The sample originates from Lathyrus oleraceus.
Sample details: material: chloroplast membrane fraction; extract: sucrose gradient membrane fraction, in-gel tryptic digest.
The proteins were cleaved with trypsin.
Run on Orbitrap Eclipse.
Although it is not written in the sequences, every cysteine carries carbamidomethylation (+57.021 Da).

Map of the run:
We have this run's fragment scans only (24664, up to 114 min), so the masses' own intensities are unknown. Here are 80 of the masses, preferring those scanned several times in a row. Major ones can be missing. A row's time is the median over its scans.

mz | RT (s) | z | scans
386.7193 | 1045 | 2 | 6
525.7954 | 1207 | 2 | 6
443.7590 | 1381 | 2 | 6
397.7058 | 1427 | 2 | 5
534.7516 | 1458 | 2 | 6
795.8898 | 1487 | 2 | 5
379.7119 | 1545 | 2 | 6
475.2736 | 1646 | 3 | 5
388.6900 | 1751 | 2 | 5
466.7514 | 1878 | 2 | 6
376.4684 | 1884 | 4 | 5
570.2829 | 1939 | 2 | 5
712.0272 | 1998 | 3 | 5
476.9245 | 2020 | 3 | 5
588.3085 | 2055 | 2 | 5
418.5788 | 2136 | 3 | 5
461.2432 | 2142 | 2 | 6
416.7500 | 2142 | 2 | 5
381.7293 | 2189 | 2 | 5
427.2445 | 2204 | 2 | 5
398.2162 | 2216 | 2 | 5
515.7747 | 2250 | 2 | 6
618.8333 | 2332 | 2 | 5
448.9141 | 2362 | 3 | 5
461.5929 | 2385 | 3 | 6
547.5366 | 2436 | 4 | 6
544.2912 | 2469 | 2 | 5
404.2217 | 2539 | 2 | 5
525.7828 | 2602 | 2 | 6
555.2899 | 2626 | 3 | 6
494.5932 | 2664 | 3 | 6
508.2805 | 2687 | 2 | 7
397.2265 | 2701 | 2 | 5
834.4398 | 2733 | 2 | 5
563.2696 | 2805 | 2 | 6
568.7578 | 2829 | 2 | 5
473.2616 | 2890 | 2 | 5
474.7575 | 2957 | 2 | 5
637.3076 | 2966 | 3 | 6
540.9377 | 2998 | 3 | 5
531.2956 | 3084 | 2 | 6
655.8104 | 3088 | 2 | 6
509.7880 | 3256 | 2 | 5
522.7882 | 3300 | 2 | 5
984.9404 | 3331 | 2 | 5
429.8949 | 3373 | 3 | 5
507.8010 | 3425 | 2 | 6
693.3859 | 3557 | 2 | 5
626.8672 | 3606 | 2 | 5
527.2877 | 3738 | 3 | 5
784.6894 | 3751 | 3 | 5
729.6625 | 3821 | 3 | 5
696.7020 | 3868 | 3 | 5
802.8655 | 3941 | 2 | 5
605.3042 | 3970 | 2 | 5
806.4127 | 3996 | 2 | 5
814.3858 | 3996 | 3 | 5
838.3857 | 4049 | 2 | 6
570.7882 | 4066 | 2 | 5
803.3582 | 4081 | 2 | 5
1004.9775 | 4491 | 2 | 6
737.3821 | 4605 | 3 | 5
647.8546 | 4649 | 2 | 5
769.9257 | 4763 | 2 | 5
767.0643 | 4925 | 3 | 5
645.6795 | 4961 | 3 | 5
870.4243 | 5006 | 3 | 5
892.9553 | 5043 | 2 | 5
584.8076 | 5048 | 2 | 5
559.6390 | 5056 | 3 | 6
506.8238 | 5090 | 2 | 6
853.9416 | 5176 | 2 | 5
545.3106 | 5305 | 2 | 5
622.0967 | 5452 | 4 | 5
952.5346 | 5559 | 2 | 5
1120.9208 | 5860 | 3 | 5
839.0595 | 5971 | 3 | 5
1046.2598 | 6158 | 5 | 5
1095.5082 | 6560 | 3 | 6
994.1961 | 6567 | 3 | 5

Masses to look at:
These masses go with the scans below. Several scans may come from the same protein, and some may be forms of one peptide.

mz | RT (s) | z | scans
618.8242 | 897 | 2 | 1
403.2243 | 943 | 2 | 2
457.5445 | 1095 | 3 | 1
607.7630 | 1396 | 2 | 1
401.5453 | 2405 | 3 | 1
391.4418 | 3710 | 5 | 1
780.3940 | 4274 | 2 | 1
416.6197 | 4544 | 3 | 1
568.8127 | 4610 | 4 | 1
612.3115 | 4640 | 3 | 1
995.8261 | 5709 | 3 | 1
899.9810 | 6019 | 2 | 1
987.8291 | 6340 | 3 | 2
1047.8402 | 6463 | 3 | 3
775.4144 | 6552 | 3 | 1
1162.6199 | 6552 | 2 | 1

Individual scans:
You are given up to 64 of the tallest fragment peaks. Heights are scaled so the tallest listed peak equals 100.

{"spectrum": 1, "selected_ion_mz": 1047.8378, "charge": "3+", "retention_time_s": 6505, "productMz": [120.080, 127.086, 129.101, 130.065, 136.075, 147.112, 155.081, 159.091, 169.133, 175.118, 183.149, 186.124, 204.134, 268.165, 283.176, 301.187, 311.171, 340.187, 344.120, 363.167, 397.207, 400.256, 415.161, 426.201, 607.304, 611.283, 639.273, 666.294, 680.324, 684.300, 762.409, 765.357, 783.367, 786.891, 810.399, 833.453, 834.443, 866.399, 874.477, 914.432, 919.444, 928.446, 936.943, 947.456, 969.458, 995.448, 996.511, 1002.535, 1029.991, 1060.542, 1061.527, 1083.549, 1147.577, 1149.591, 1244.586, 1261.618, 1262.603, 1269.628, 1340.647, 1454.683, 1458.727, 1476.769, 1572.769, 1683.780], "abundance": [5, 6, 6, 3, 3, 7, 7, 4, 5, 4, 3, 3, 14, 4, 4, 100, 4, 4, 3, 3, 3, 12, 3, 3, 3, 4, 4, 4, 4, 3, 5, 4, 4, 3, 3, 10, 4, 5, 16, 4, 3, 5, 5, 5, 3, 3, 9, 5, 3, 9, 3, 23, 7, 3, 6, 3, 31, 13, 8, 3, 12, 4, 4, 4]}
Best match: GPLENLADHLSDPVNN(deam)NAWSYATNFVPGK (uncertain); alternatively GPLENLADHLSDPVNNN(deam)AWSYATNFVPGK (outside chance)
From: Chlorophyll a-b binding protein 8, chloroplastic (CAB8, P27490)
Peak labels under the best match:
mz,ion
147.11,y1
204.13,y2
301.19,y3
400.26,y4
762.41,y7
833.45,y8
996.51,y9
1083.55,y10
1269.63,y11
1340.65,y12
1683.78,y15
155.08,b2
268.17,b3
397.21,b4
810.40,b8
947.46,b9
1060.54,b10
1147.58,b11
1262.60,b12
680.32,b13++
1458.73,b14
1572.77,b15
786.89,b15++
936.94,b18++
1029.99,b19++
129.10,y1-H2O
186.12,y2-H2O
283.18,y3-H2O
607.30,b6-NH3
1244.59,b12-H2O
127.09,a2
311.17,int(PVN)
340.19,int(PLE)
344.12,int(NN(deam)N)
363.17,int(TNF)
415.16,int(NN(deam)NA)
426.20,int(DPVN)
611.28,int(PVNN(deam)NA)
120.08,immonium F
136.08,immonium Y
159.09,immonium W

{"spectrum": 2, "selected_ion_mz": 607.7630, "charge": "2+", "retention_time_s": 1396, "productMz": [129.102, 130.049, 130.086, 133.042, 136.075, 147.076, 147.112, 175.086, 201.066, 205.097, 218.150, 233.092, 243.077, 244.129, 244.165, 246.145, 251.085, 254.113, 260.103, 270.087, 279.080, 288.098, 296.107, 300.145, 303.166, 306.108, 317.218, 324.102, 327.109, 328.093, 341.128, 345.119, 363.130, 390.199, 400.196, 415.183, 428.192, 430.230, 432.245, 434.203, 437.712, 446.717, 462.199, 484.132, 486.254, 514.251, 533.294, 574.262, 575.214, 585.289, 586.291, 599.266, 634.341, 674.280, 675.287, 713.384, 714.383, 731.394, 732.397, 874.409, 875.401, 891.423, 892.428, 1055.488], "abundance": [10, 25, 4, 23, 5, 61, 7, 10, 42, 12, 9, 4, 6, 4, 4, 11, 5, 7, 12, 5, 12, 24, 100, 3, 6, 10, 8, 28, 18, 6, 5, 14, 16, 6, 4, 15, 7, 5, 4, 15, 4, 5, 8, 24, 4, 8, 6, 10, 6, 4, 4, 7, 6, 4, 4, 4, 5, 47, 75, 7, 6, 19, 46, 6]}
Best match: CYCPTTDVAK (secure)
From: monogalactosyldiacylglycerol synthase (KIW84_060695, A0A9D4W2X5)
Peak labels:
mz,ion
147.11,y1
218.15,y2
317.22,y3
432.25,y4
533.29,y5
634.34,y6
731.39,y7
891.42,y8
324.10,b2
484.13,b3
129.10,y1-H2O
130.09,y1-NH3
713.38,y7-H2O
133.04,a1
296.11,a2
415.18,int(PTTD)
514.25,int(PTTDV)
585.29,int(PTTDVA)
136.08,immonium Y

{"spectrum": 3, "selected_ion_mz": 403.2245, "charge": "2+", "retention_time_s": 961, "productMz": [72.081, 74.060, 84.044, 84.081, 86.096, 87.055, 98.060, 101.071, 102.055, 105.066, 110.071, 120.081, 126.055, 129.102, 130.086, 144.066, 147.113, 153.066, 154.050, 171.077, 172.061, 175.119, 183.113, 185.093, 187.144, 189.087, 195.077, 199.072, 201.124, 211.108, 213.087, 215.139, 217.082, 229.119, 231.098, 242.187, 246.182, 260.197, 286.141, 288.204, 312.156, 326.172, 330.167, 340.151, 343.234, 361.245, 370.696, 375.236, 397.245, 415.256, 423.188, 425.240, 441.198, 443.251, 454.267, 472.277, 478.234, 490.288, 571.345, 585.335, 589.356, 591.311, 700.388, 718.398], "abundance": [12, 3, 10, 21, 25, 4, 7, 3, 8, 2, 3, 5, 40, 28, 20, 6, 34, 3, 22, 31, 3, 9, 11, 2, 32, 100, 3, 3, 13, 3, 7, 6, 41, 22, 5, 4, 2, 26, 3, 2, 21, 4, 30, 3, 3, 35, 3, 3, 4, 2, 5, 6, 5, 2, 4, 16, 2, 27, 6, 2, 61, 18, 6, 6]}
Best match: TLSETVR (uncertain)
From: magnesium chelatase (KIW84_062817, A0A9D4W9D3), if the peptide is right
Peak labels:
mz,ion
175.12,y1
375.24,y3
591.31,y5
215.14,b2
74.06,a1
187.14,a2
72.08,immonium V
84.04,immonium E-H2O
86.10,immonium L/I
102.06,immonium E

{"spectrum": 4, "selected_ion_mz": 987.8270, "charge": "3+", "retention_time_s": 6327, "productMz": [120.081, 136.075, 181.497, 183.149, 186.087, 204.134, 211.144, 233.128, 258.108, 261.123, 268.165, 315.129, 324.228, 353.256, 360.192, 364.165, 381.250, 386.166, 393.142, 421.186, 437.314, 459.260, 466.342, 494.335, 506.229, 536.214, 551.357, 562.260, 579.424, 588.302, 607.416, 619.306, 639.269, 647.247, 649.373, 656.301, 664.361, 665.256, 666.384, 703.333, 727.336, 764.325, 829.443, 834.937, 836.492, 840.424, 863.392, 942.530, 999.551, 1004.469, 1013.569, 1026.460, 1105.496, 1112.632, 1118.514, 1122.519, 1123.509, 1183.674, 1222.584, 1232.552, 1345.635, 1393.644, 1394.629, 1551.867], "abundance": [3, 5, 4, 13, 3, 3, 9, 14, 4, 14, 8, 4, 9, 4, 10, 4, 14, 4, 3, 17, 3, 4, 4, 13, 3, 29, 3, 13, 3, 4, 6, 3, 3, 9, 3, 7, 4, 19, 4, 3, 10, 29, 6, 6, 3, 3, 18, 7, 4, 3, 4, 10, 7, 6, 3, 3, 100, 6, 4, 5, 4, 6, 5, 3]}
Best match: GLPIILNDYIAGQEAGNVPYVVEN(deam)GCGK (secure)
From: monogalactosyldiacylglycerol synthase (KIW84_060695, A0A9D4W2X5)
Peak labels:
mz,ion
204.13,y2
364.17,y3
421.19,y4
536.21,y5
665.26,y6
764.33,y7
863.39,y8
1026.46,y9
1123.51,y10
562.26,y10++
1222.58,y11
1393.64,y13
268.17,b3
381.25,b4
494.34,b5
607.42,b6
836.49,b8
999.55,b9
1112.63,b10
1183.67,b11
647.25,y6-H2O
1105.50,y10-H2O
353.26,a4
466.34,a5
579.42,a6
183.15,int(LP-CO)
186.09,int(GQ)
211.14,int(LP)
233.13,int(PY-CO)
258.11,int(QE)
261.12,int(PY)
315.13,int(GQE)
324.23,int(LPI)
360.19,int(VPY)
386.17,int(AGQE)
393.14,int(NDY)
437.31,int(LPII)
459.26,int(VPYV)
551.36,int(PIILN)
588.30,int(PYVVE)
666.38,int(PIILND)
703.33,int(PYVVEN(deam))
136.08,immonium Y

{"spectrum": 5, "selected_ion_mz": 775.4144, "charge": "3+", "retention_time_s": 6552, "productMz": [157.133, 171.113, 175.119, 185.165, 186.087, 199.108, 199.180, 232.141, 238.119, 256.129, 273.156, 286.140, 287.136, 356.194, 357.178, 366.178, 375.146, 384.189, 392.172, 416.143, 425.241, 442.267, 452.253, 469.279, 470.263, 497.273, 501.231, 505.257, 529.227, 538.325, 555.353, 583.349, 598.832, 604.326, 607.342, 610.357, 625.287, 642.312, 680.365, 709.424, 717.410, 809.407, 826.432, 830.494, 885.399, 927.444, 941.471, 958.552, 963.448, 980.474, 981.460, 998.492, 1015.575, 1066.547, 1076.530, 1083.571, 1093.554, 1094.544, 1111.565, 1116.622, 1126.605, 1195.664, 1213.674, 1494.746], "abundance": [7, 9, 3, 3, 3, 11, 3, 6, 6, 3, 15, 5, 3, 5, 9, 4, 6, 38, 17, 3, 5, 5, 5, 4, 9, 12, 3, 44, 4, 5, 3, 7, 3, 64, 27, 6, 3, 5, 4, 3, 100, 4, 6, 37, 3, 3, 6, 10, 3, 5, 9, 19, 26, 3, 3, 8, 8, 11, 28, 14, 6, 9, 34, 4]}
Best match: ALGDLLNEDGIPTGQILVICGR (secure)
From: monogalactosyldiacylglycerol synthase (KIW84_060695, A0A9D4W2X5)
Peak labels:
mz,ion
175.12,y1
232.14,y2
392.17,y3
505.26,y4
604.33,y5
717.41,y6
830.49,y7
958.55,y8
1015.58,y9
1116.62,y10
1213.67,y11
607.34,y11++
357.18,b4
470.26,b5
583.35,b6
826.43,b8
1111.57,b11
1494.75,b15
375.15,y3-NH3
1195.66,y11-H2O
598.83,y11-NH3++
452.25,b5-H2O
680.37,b7-NH3
809.41,b8-NH3
980.47,b10-H2O
981.46,b10-NH3
1093.55,b11-H2O
1094.54,b11-NH3
157.13,a2
442.27,a5
555.35,a6
1083.57,a11
171.11,int(LG)
186.09,int(GQ)
199.11,int(PT)
238.12,int(PTG-H2O)
256.13,int(PTG)
286.14,int(LGD)
287.14,int(TGQ)
384.19,int(PTGQ)
416.14,int(NEDG)
497.27,int(PTGQI)
610.36,int(PTGQIL)

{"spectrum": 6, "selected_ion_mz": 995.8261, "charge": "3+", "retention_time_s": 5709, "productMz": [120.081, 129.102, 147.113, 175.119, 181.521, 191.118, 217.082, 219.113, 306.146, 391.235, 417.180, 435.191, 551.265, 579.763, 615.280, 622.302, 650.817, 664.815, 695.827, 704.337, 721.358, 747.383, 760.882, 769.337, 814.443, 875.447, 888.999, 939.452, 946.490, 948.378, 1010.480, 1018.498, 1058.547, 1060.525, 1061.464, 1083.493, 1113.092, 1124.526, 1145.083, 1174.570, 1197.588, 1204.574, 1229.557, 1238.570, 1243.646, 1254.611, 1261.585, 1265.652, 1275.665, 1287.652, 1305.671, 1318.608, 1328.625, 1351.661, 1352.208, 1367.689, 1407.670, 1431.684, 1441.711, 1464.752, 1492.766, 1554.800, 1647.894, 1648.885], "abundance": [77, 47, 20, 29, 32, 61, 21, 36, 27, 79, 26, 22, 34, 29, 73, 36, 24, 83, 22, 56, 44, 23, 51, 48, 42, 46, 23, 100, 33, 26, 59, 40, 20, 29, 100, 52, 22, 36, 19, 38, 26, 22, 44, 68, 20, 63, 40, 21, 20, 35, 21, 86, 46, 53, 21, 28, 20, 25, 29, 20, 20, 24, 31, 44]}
Best match: RDLGM(ox)DEDLPAVLLIGGGEGM(ox)GPIEATAR (secure)
From: monogalactosyldiacylglycerol synthase (KIW84_060695, A0A9D4W2X5)
Peak labels:
mz,ion
175.12,y1
814.44,y8
1018.50,y10
1204.57,y12
1261.59,y13
1318.61,y14
1431.68,y15
417.18,b7++
948.38,b8
1061.46,b9
579.76,b10++
1229.56,b11
615.28,b11++
1328.63,b12
664.82,b12++
1441.71,b13
721.36,b13++
1554.80,b14
1197.59,y13-CH4SO
622.30,y13-H2O++
1254.61,y14-CH4SO
Probable co-eluting peptide: FASEFNSSGRPLNILINNAGIM(ox)ACPFK, charge 3, m/z 995.50; its peaks: y1 147.11, b2 219.11, b3 306.15, y3 391.24, b4 435.19, y4 551.27, y6 769.34, y8 939.45, y9 1010.48, b10 1083.49, y10 1124.53, y11 1238.57, y12 1351.66, b13 1407.67

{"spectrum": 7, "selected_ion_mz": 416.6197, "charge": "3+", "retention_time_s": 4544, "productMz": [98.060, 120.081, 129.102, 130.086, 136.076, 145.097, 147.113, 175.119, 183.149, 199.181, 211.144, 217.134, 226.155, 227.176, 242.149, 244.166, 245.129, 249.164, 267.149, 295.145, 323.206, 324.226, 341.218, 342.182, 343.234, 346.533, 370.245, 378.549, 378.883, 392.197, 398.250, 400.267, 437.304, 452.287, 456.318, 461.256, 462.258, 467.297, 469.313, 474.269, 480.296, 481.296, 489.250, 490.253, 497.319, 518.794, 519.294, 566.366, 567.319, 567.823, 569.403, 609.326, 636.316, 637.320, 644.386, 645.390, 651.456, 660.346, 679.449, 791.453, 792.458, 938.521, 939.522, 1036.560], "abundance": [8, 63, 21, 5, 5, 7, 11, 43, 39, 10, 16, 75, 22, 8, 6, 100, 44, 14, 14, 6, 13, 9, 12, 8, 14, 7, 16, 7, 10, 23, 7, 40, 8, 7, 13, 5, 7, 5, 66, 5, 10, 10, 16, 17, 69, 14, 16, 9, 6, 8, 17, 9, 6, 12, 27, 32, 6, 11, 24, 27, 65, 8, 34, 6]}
Best match: KQLVPLLLVPK (secure)
From: Enoyl reductase (ER) domain-containing protein (KIW84_034681, A0A9D4XZ89)
Peak labels:
mz,ion
147.11,y1
244.17,y2
343.23,y3
456.32,y4
569.40,y5
370.25,b3
469.31,b4
566.37,b5
679.45,b6
129.10,y1-H2O
130.09,y1-NH3
120.08,b2-H2O++
452.29,b4-NH3
226.16,b4-H2O++
651.46,a6
324.23,int(PLL)
341.22,int(QLV)
Probable co-eluting peptide: LPPFFFPPKR, charge 3, m/z 415.91; its peaks: y1 175.12, b2 211.14, y3 400.27, y4 497.32, y5 644.39, y6 791.45, y7 938.52

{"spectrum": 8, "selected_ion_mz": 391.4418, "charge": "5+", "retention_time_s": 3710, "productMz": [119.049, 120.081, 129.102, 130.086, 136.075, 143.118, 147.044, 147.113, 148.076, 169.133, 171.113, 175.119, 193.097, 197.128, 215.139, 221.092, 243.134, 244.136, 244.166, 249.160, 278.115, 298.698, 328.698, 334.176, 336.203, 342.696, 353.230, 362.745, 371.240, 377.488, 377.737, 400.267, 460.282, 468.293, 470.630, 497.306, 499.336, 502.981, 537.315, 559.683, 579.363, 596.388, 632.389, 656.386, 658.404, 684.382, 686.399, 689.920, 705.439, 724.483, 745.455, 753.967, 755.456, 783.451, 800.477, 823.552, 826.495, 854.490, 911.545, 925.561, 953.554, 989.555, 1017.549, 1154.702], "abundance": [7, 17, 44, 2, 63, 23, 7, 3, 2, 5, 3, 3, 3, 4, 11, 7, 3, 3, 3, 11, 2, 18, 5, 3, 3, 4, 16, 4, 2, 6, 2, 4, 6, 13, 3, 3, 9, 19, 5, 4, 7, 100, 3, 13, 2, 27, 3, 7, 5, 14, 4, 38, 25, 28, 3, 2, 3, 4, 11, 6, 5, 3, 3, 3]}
Best match: IYGLPVRPSFVKPVRPK (secure)
From: monogalactosyldiacylglycerol synthase (KIW84_060695, A0A9D4W2X5)
Peak labels:
mz,ion
147.11,y1
244.17,y2
400.27,y3
499.34,y4
596.39,y5
298.70,y5++
724.48,y6
362.75,y6++
823.55,y7
1154.70,y10
705.44,y12++
470.63,y12+++
753.97,y13++
502.98,y13+++
559.68,y15+++
334.18,b3
129.10,y1-H2O
130.09,y1-NH3
579.36,y5-NH3
745.46,y13-NH3++
911.55,y16-H2O++
249.16,a2
143.12,int(GL-CO)
169.13,int(PV-CO)
171.11,int(GL)
193.10,int(YG-CO)
197.13,int(PV)
221.09,int(YG)
353.23,int(PVR)
537.32,int(PVRPS)
684.38,int(PVRPSF)
120.08,immonium F
136.08,immonium Y

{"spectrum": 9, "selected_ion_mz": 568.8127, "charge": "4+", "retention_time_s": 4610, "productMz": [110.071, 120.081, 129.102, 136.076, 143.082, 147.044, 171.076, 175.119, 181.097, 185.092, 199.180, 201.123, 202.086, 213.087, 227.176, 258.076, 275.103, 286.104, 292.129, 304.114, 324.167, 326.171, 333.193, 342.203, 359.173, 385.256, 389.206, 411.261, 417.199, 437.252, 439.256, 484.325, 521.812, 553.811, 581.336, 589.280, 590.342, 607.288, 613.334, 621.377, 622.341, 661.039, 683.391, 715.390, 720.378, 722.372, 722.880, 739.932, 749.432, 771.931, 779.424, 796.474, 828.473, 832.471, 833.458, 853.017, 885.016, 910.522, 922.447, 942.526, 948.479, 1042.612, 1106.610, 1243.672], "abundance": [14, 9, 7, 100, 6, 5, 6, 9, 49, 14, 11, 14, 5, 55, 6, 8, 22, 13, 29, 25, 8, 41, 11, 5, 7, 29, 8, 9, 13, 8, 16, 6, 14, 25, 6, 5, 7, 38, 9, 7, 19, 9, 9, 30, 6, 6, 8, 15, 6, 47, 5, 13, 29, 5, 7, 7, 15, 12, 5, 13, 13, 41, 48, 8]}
Best match: YQPDIIISVHPLM(ox)QHVPLR (secure)
From: monogalactosyldiacylglycerol synthase (KIW84_060695, A0A9D4W2X5)
Peak labels:
mz,ion
175.12,y1
385.26,y3
484.33,y4
621.38,y5
749.43,y6
1106.61,y9
553.81,y9++
1243.67,y10
622.34,y10++
715.39,y12++
771.93,y13++
828.47,y14++
885.02,y15++
590.34,y15+++
942.53,y16++
661.04,y17+++
292.13,b2
1042.61,y9-CH4SO
521.81,y9-CH4SO++
683.39,y12-CH4SO++
739.93,y13-CH4SO++
796.47,y14-CH4SO++
853.02,y15-CH4SO++
275.10,b2-NH3
185.09,int(PD-CO)
199.18,int(II-CO)
201.12,int(IS)
213.09,int(PD)
227.18,int(II)
324.17,int(SVH)
326.17,int(PDI)
342.20,int(DII)
437.25,int(ISVH)
439.26,int(PDII)
110.07,immonium H
136.08,immonium Y

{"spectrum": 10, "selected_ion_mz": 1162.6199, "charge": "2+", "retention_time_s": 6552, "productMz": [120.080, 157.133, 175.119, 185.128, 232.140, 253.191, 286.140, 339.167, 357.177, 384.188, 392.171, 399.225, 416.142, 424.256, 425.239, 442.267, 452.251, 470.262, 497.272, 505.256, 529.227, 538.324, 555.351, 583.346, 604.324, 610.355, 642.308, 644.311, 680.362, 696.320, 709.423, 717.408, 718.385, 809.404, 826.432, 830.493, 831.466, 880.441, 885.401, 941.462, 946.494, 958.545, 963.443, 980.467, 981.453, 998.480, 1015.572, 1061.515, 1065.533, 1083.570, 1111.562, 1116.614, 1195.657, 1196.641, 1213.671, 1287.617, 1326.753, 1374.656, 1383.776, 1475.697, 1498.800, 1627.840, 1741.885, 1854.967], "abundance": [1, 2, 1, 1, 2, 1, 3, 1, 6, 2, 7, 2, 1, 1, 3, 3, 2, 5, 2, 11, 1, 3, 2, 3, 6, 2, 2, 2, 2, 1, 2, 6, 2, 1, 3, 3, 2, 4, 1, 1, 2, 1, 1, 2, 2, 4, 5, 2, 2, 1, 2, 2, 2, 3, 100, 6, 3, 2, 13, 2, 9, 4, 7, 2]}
Same neutral mass as scan 5, at another charge and at about the same time. Recurring here: scan 5's y4, y5, y6, y7, y8, y9, y10 and y11.
Best match: ALGDLLNEDGIPTGQILVICGR (secure)
From: monogalactosyldiacylglycerol synthase (KIW84_060695, A0A9D4W2X5)
Peak labels:
mz,ion
175.12,y1
232.14,y2
392.17,y3
505.26,y4
604.32,y5
717.41,y6
830.49,y7
958.55,y8
1015.57,y9
1116.61,y10
1213.67,y11
1326.75,y12
1383.78,y13
1498.80,y14
1627.84,y15
1741.89,y16
1854.97,y17
185.13,b2
357.18,b4
470.26,b5
583.35,b6
826.43,b8
941.46,b9
998.48,b10
1111.56,b11
1195.66,y11-H2O
1196.64,y11-NH3
339.17,b4-H2O
452.25,b5-H2O
680.36,b7-NH3
809.40,b8-NH3
980.47,b10-H2O
981.45,b10-NH3
157.13,a2
442.27,a5
555.35,a6
1083.57,a11
286.14,int(LGD)
384.19,int(PTGQ)
399.23,int(LGDL)
416.14,int(NEDG)
497.27,int(PTGQI)
610.36,int(PTGQIL)

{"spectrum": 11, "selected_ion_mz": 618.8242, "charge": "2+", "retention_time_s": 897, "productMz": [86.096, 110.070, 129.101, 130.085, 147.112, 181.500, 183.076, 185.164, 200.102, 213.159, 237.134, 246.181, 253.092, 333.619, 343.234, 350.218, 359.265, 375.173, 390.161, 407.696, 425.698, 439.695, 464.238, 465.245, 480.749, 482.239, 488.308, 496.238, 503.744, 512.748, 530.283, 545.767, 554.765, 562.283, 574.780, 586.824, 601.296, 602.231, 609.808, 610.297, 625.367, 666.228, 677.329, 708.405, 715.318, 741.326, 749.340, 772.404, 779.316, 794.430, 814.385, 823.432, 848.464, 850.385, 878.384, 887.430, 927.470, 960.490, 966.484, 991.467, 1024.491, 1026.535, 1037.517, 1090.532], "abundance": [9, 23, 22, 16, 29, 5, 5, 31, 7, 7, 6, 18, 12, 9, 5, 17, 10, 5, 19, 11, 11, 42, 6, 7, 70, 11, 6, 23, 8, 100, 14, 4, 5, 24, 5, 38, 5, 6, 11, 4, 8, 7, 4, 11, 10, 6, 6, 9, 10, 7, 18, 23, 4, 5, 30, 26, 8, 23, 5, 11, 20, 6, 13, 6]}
Best match: IVHDM(ox)HELVK (secure)
From: monogalactosyldiacylglycerol synthase (KIW84_060695, A0A9D4W2X5)
Peak labels:
mz,ion
147.11,y1
246.18,y2
359.27,y3
488.31,y4
625.37,y5
772.40,y6
887.43,y7
1024.49,y8
512.75,y8++
562.28,y9++
213.16,b2
350.22,b3
465.25,b4
749.34,b6
375.17,b6++
878.38,b7
439.70,b7++
991.47,b8
496.24,b8++
1090.53,b9
545.77,b9++
129.10,y1-H2O
130.09,y1-NH3
708.41,y6-CH4SO
823.43,y7-CH4SO
960.49,y8-CH4SO
480.75,y8-CH4SO++
503.74,y8-H2O++
530.28,y9-CH4SO++
814.39,b7-CH4SO
927.47,b8-CH4SO
1026.54,b9-CH4SO
185.16,a2
850.39,a7
586.82,p-CH4SO++
237.13,int(VH)
253.09,int(HD)
86.10,immonium L/I
110.07,immonium H

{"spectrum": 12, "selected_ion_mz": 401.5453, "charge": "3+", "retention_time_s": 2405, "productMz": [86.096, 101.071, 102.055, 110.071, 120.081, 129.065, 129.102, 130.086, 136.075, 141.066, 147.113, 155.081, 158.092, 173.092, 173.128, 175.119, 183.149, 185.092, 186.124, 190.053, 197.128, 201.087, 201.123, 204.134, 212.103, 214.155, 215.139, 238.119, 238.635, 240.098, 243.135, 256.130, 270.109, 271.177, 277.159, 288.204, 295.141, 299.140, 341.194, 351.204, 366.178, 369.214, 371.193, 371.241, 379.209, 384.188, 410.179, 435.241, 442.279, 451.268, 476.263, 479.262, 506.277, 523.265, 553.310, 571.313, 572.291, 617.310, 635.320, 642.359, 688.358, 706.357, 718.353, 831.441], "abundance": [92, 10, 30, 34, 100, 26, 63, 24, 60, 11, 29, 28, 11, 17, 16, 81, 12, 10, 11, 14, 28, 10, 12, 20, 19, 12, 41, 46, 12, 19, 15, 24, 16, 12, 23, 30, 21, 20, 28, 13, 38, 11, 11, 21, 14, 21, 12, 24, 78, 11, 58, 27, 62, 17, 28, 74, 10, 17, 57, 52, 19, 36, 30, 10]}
Best match: AGPGTIAEAM(ox)IR (secure)
From: monogalactosyldiacylglycerol synthase (KIW84_060695, A0A9D4W2X5)
Peak labels:
mz,ion
175.12,y1
288.20,y2
435.24,y3
506.28,y4
635.32,y5
706.36,y6
129.07,b2
384.19,b5
158.09,y1-NH3
271.18,y2-NH3
371.24,y3-CH4SO
442.28,y4-CH4SO
617.31,y5-H2O
642.36,y6-CH4SO
366.18,b5-H2O
479.26,b6-H2O
101.07,a2
212.10,int(GPG)
238.12,int(PGT-H2O)
256.13,int(PGT)
369.21,int(PGTI)
86.10,immonium L/I
102.06,immonium E

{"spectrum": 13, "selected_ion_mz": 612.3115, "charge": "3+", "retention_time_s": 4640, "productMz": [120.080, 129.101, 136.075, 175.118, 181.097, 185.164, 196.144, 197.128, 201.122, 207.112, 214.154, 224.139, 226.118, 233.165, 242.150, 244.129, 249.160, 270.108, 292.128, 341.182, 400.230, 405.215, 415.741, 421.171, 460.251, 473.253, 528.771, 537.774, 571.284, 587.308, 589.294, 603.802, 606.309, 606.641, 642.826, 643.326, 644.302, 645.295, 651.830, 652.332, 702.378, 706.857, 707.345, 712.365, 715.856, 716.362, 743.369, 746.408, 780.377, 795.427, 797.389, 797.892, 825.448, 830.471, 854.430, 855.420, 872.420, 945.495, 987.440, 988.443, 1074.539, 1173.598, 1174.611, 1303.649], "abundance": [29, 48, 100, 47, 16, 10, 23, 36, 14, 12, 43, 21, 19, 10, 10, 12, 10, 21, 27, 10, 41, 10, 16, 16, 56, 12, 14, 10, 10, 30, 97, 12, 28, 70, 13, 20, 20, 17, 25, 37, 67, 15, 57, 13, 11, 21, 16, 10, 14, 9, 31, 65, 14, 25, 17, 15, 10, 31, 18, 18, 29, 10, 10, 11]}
Best match: QLYQEVEDKIEGIDR (secure)
From: magnesium chelatase (KIW84_062817, A0A9D4W9D3)
Peak labels:
mz,ion
175.12,y1
460.25,y4
589.29,y5
702.38,y6
830.47,y7
415.74,y7++
945.50,y8
473.25,y8++
1074.54,y9
537.77,y9++
1173.60,y10
587.31,y10++
651.83,y11++
715.86,y12++
797.39,y13++
242.15,b2
405.22,b3
571.28,y5-H2O
528.77,y9-H2O++
642.83,y11-H2O++
706.86,y12-H2O++
707.35,y12-NH3++
224.14,b2-H2O
644.30,b5-H2O
743.37,b6-H2O
872.42,b7-H2O
987.44,b8-H2O
214.15,a2
606.31,p-H2O+++
606.64,p-NH3+++
244.13,int(DK)
292.13,int(YQ)
421.17,int(YQE)
136.08,immonium Y
643.33,y11-H2O++ iso1
652.33,y11++ iso1
988.44,b8-H2O iso1
1174.61,y10 iso1

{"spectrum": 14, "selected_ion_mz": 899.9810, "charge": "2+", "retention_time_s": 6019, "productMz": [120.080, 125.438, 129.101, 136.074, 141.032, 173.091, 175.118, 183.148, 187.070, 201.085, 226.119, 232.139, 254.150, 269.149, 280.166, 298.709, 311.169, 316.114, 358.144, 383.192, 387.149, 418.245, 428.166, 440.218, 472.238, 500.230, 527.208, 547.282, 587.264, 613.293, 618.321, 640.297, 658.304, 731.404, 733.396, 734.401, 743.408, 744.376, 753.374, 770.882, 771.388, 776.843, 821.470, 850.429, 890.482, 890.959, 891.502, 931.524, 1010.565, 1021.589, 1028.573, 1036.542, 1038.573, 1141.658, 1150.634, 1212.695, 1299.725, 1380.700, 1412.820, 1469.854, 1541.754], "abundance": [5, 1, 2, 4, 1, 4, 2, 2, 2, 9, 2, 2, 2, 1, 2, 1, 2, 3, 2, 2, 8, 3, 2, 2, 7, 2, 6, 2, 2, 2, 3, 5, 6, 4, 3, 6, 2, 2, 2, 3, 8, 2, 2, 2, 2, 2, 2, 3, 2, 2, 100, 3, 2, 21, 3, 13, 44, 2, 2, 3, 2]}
Best match: AEEGISALPSILAESVGR (secure)
From: magnesium chelatase (KIW84_062817, A0A9D4W9D3)
Peak labels:
mz,ion
175.12,y1
232.14,y2
418.25,y4
547.28,y5
618.32,y6
731.40,y7
931.52,y9
1028.57,y10
1141.66,y11
1212.70,y12
1299.73,y13
1412.82,y14
1469.85,y15
201.09,b2
387.15,b4
500.23,b5
587.26,b6
658.30,b7
771.39,b8
1010.57,y10-H2O
640.30,b7-H2O
753.37,b8-H2O
850.43,b9-H2O
173.09,a2
472.24,a5
890.96,p-H2O++
187.07,int(EG)
316.11,int(EEG)

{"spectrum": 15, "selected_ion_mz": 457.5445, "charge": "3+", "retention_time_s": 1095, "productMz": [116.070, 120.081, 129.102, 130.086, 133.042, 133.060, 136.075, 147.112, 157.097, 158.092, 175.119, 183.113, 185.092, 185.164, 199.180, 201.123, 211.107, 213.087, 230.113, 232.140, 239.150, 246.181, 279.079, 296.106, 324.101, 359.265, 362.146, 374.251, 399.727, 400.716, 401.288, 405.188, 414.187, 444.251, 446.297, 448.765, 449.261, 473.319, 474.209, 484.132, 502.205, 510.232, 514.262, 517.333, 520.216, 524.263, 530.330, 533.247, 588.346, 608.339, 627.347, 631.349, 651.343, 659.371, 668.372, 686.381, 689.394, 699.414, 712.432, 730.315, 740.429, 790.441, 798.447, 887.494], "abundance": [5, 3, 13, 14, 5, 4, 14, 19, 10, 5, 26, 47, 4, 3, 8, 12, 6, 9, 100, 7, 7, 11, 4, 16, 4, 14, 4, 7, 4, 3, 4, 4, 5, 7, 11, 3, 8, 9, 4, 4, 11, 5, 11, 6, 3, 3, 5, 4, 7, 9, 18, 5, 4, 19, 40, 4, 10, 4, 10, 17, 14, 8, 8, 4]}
Relative to scan 2, this peptide measures about 156.10 Da heavier. Shared peaks include scan 2's b2 and b3. Moved by the same mass: scan 2's y2 to 374.25 (y3 here), y3 to 473.32 (y4 here), y4 to 588.35 (y5 here), y5 to 689.39 (y6 here), y6 to 790.44 (y7 here).
Best match: CYCPTTDVAKR (secure)
From: monogalactosyldiacylglycerol synthase (KIW84_060695, A0A9D4W2X5)
Peak labels:
mz,ion
175.12,y1
374.25,y3
473.32,y4
588.35,y5
689.39,y6
790.44,y7
887.49,y8
444.25,y8++
524.26,y9++
324.10,b2
484.13,b3
158.09,y1-NH3
133.04,a1
296.11,a2
136.08,immonium Y

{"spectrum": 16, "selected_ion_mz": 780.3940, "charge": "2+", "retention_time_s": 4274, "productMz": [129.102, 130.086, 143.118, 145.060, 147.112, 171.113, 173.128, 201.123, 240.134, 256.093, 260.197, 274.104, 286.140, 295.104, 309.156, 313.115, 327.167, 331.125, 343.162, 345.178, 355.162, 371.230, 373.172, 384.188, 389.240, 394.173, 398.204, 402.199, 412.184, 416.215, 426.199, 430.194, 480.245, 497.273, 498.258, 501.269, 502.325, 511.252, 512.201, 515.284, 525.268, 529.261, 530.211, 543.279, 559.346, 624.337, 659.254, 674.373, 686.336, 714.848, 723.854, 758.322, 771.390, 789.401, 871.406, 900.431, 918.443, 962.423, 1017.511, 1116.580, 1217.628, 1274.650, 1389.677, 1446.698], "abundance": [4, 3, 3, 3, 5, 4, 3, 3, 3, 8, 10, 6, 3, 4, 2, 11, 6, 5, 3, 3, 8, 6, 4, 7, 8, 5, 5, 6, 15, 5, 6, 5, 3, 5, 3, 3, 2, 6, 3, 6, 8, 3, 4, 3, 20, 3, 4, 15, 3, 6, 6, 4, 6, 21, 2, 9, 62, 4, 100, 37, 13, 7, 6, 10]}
Best match: IGN(deam)GTVVEDDGLELK (secure)
From: monogalactosyldiacylglycerol synthase (KIW84_060695, A0A9D4W2X5)
Peak labels:
mz,ion
147.11,y1
260.20,y2
389.24,y3
502.33,y4
559.35,y5
674.37,y6
789.40,y7
918.44,y8
1017.51,y9
1116.58,y10
1217.63,y11
1274.65,y12
1389.68,y13
1446.70,y14
723.85,y14++
171.11,b2
286.14,b3
343.16,b4
543.28,b6
771.39,b8
129.10,y1-H2O
130.09,y1-NH3
371.23,y3-H2O
900.43,y8-H2O
686.34,y13-H2O++
714.85,y14-H2O++
426.20,b5-H2O
525.27,b6-H2O
624.34,b7-H2O
143.12,a2
515.28,a6
173.13,int(TV-CO)
201.12,int(TV)
256.09,int(N(deam)GT-H2O)
274.10,int(N(deam)GT)
331.13,int(GN(deam)GT)
373.17,int(N(deam)GTV)

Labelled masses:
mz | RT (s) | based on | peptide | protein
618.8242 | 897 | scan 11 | IVHDM(ox)HELVK | monogalactosyldiacylglycerol synthase (A0A9D4W2X5)
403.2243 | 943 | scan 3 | TLSETVR (uncertain) | magnesium chelatase (A0A9D4W9D3), if the peptide is right
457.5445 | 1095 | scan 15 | CYCPTTDVAKR | monogalactosyldiacylglycerol synthase (A0A9D4W2X5)
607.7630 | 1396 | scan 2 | CYCPTTDVAK | monogalactosyldiacylglycerol synthase (A0A9D4W2X5)
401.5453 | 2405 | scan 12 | AGPGTIAEAM(ox)IR | monogalactosyldiacylglycerol synthase (A0A9D4W2X5)
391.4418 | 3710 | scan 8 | IYGLPVRPSFVKPVRPK | monogalactosyldiacylglycerol synthase (A0A9D4W2X5)
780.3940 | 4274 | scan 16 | IGN(deam)GTVVEDDGLELK | monogalactosyldiacylglycerol synthase (A0A9D4W2X5)
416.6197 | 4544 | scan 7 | KQLVPLLLVPK | Enoyl reductase (ER) domain-containing protein (A0A9D4XZ89)
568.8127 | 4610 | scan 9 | YQPDIIISVHPLM(ox)QHVPLR | monogalactosyldiacylglycerol synthase (A0A9D4W2X5)
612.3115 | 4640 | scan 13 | QLYQEVEDKIEGIDR | magnesium chelatase (A0A9D4W9D3)
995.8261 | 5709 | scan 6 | RDLGM(ox)DEDLPAVLLIGGGEGM(ox)GPIEATAR | monogalactosyldiacylglycerol synthase (A0A9D4W2X5)
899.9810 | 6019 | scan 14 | AEEGISALPSILAESVGR | magnesium chelatase (A0A9D4W9D3)
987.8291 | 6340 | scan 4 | GLPIILNDYIAGQEAGNVPYVVEN(deam)GCGK | monogalactosyldiacylglycerol synthase (A0A9D4W2X5)
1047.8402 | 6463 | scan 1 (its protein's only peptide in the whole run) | GPLENLADHLSDPVNN(deam)NAWSYATNFVPGK (site uncertain) | CAB8 (rests on one peptide)
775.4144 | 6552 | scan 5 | ALGDLLNEDGIPTGQILVICGR | monogalactosyldiacylglycerol synthase (A0A9D4W2X5)
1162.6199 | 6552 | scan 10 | ALGDLLNEDGIPTGQILVICGR | monogalactosyldiacylglycerol synthase (A0A9D4W2X5)

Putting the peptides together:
- Scans 2, 4, 5, 6, 8, 9, 10, 11, 12, 15 and 16: 10 peptides of monogalactosyldiacylglycerol synthase (KIW84_060695, A0A9D4W2X5). These scans cover residues 122-136, 244-262, 297-307, 320-336, 341-391, 431-470 and 512-521 of its 533 residues.
- Scans 13 and 14: 2 peptides of magnesium chelatase (KIW84_062817, A0A9D4W9D3). These scans cover residues 839-856 and 1369-1383 of its 1383 residues. Scan 3 may belong here too.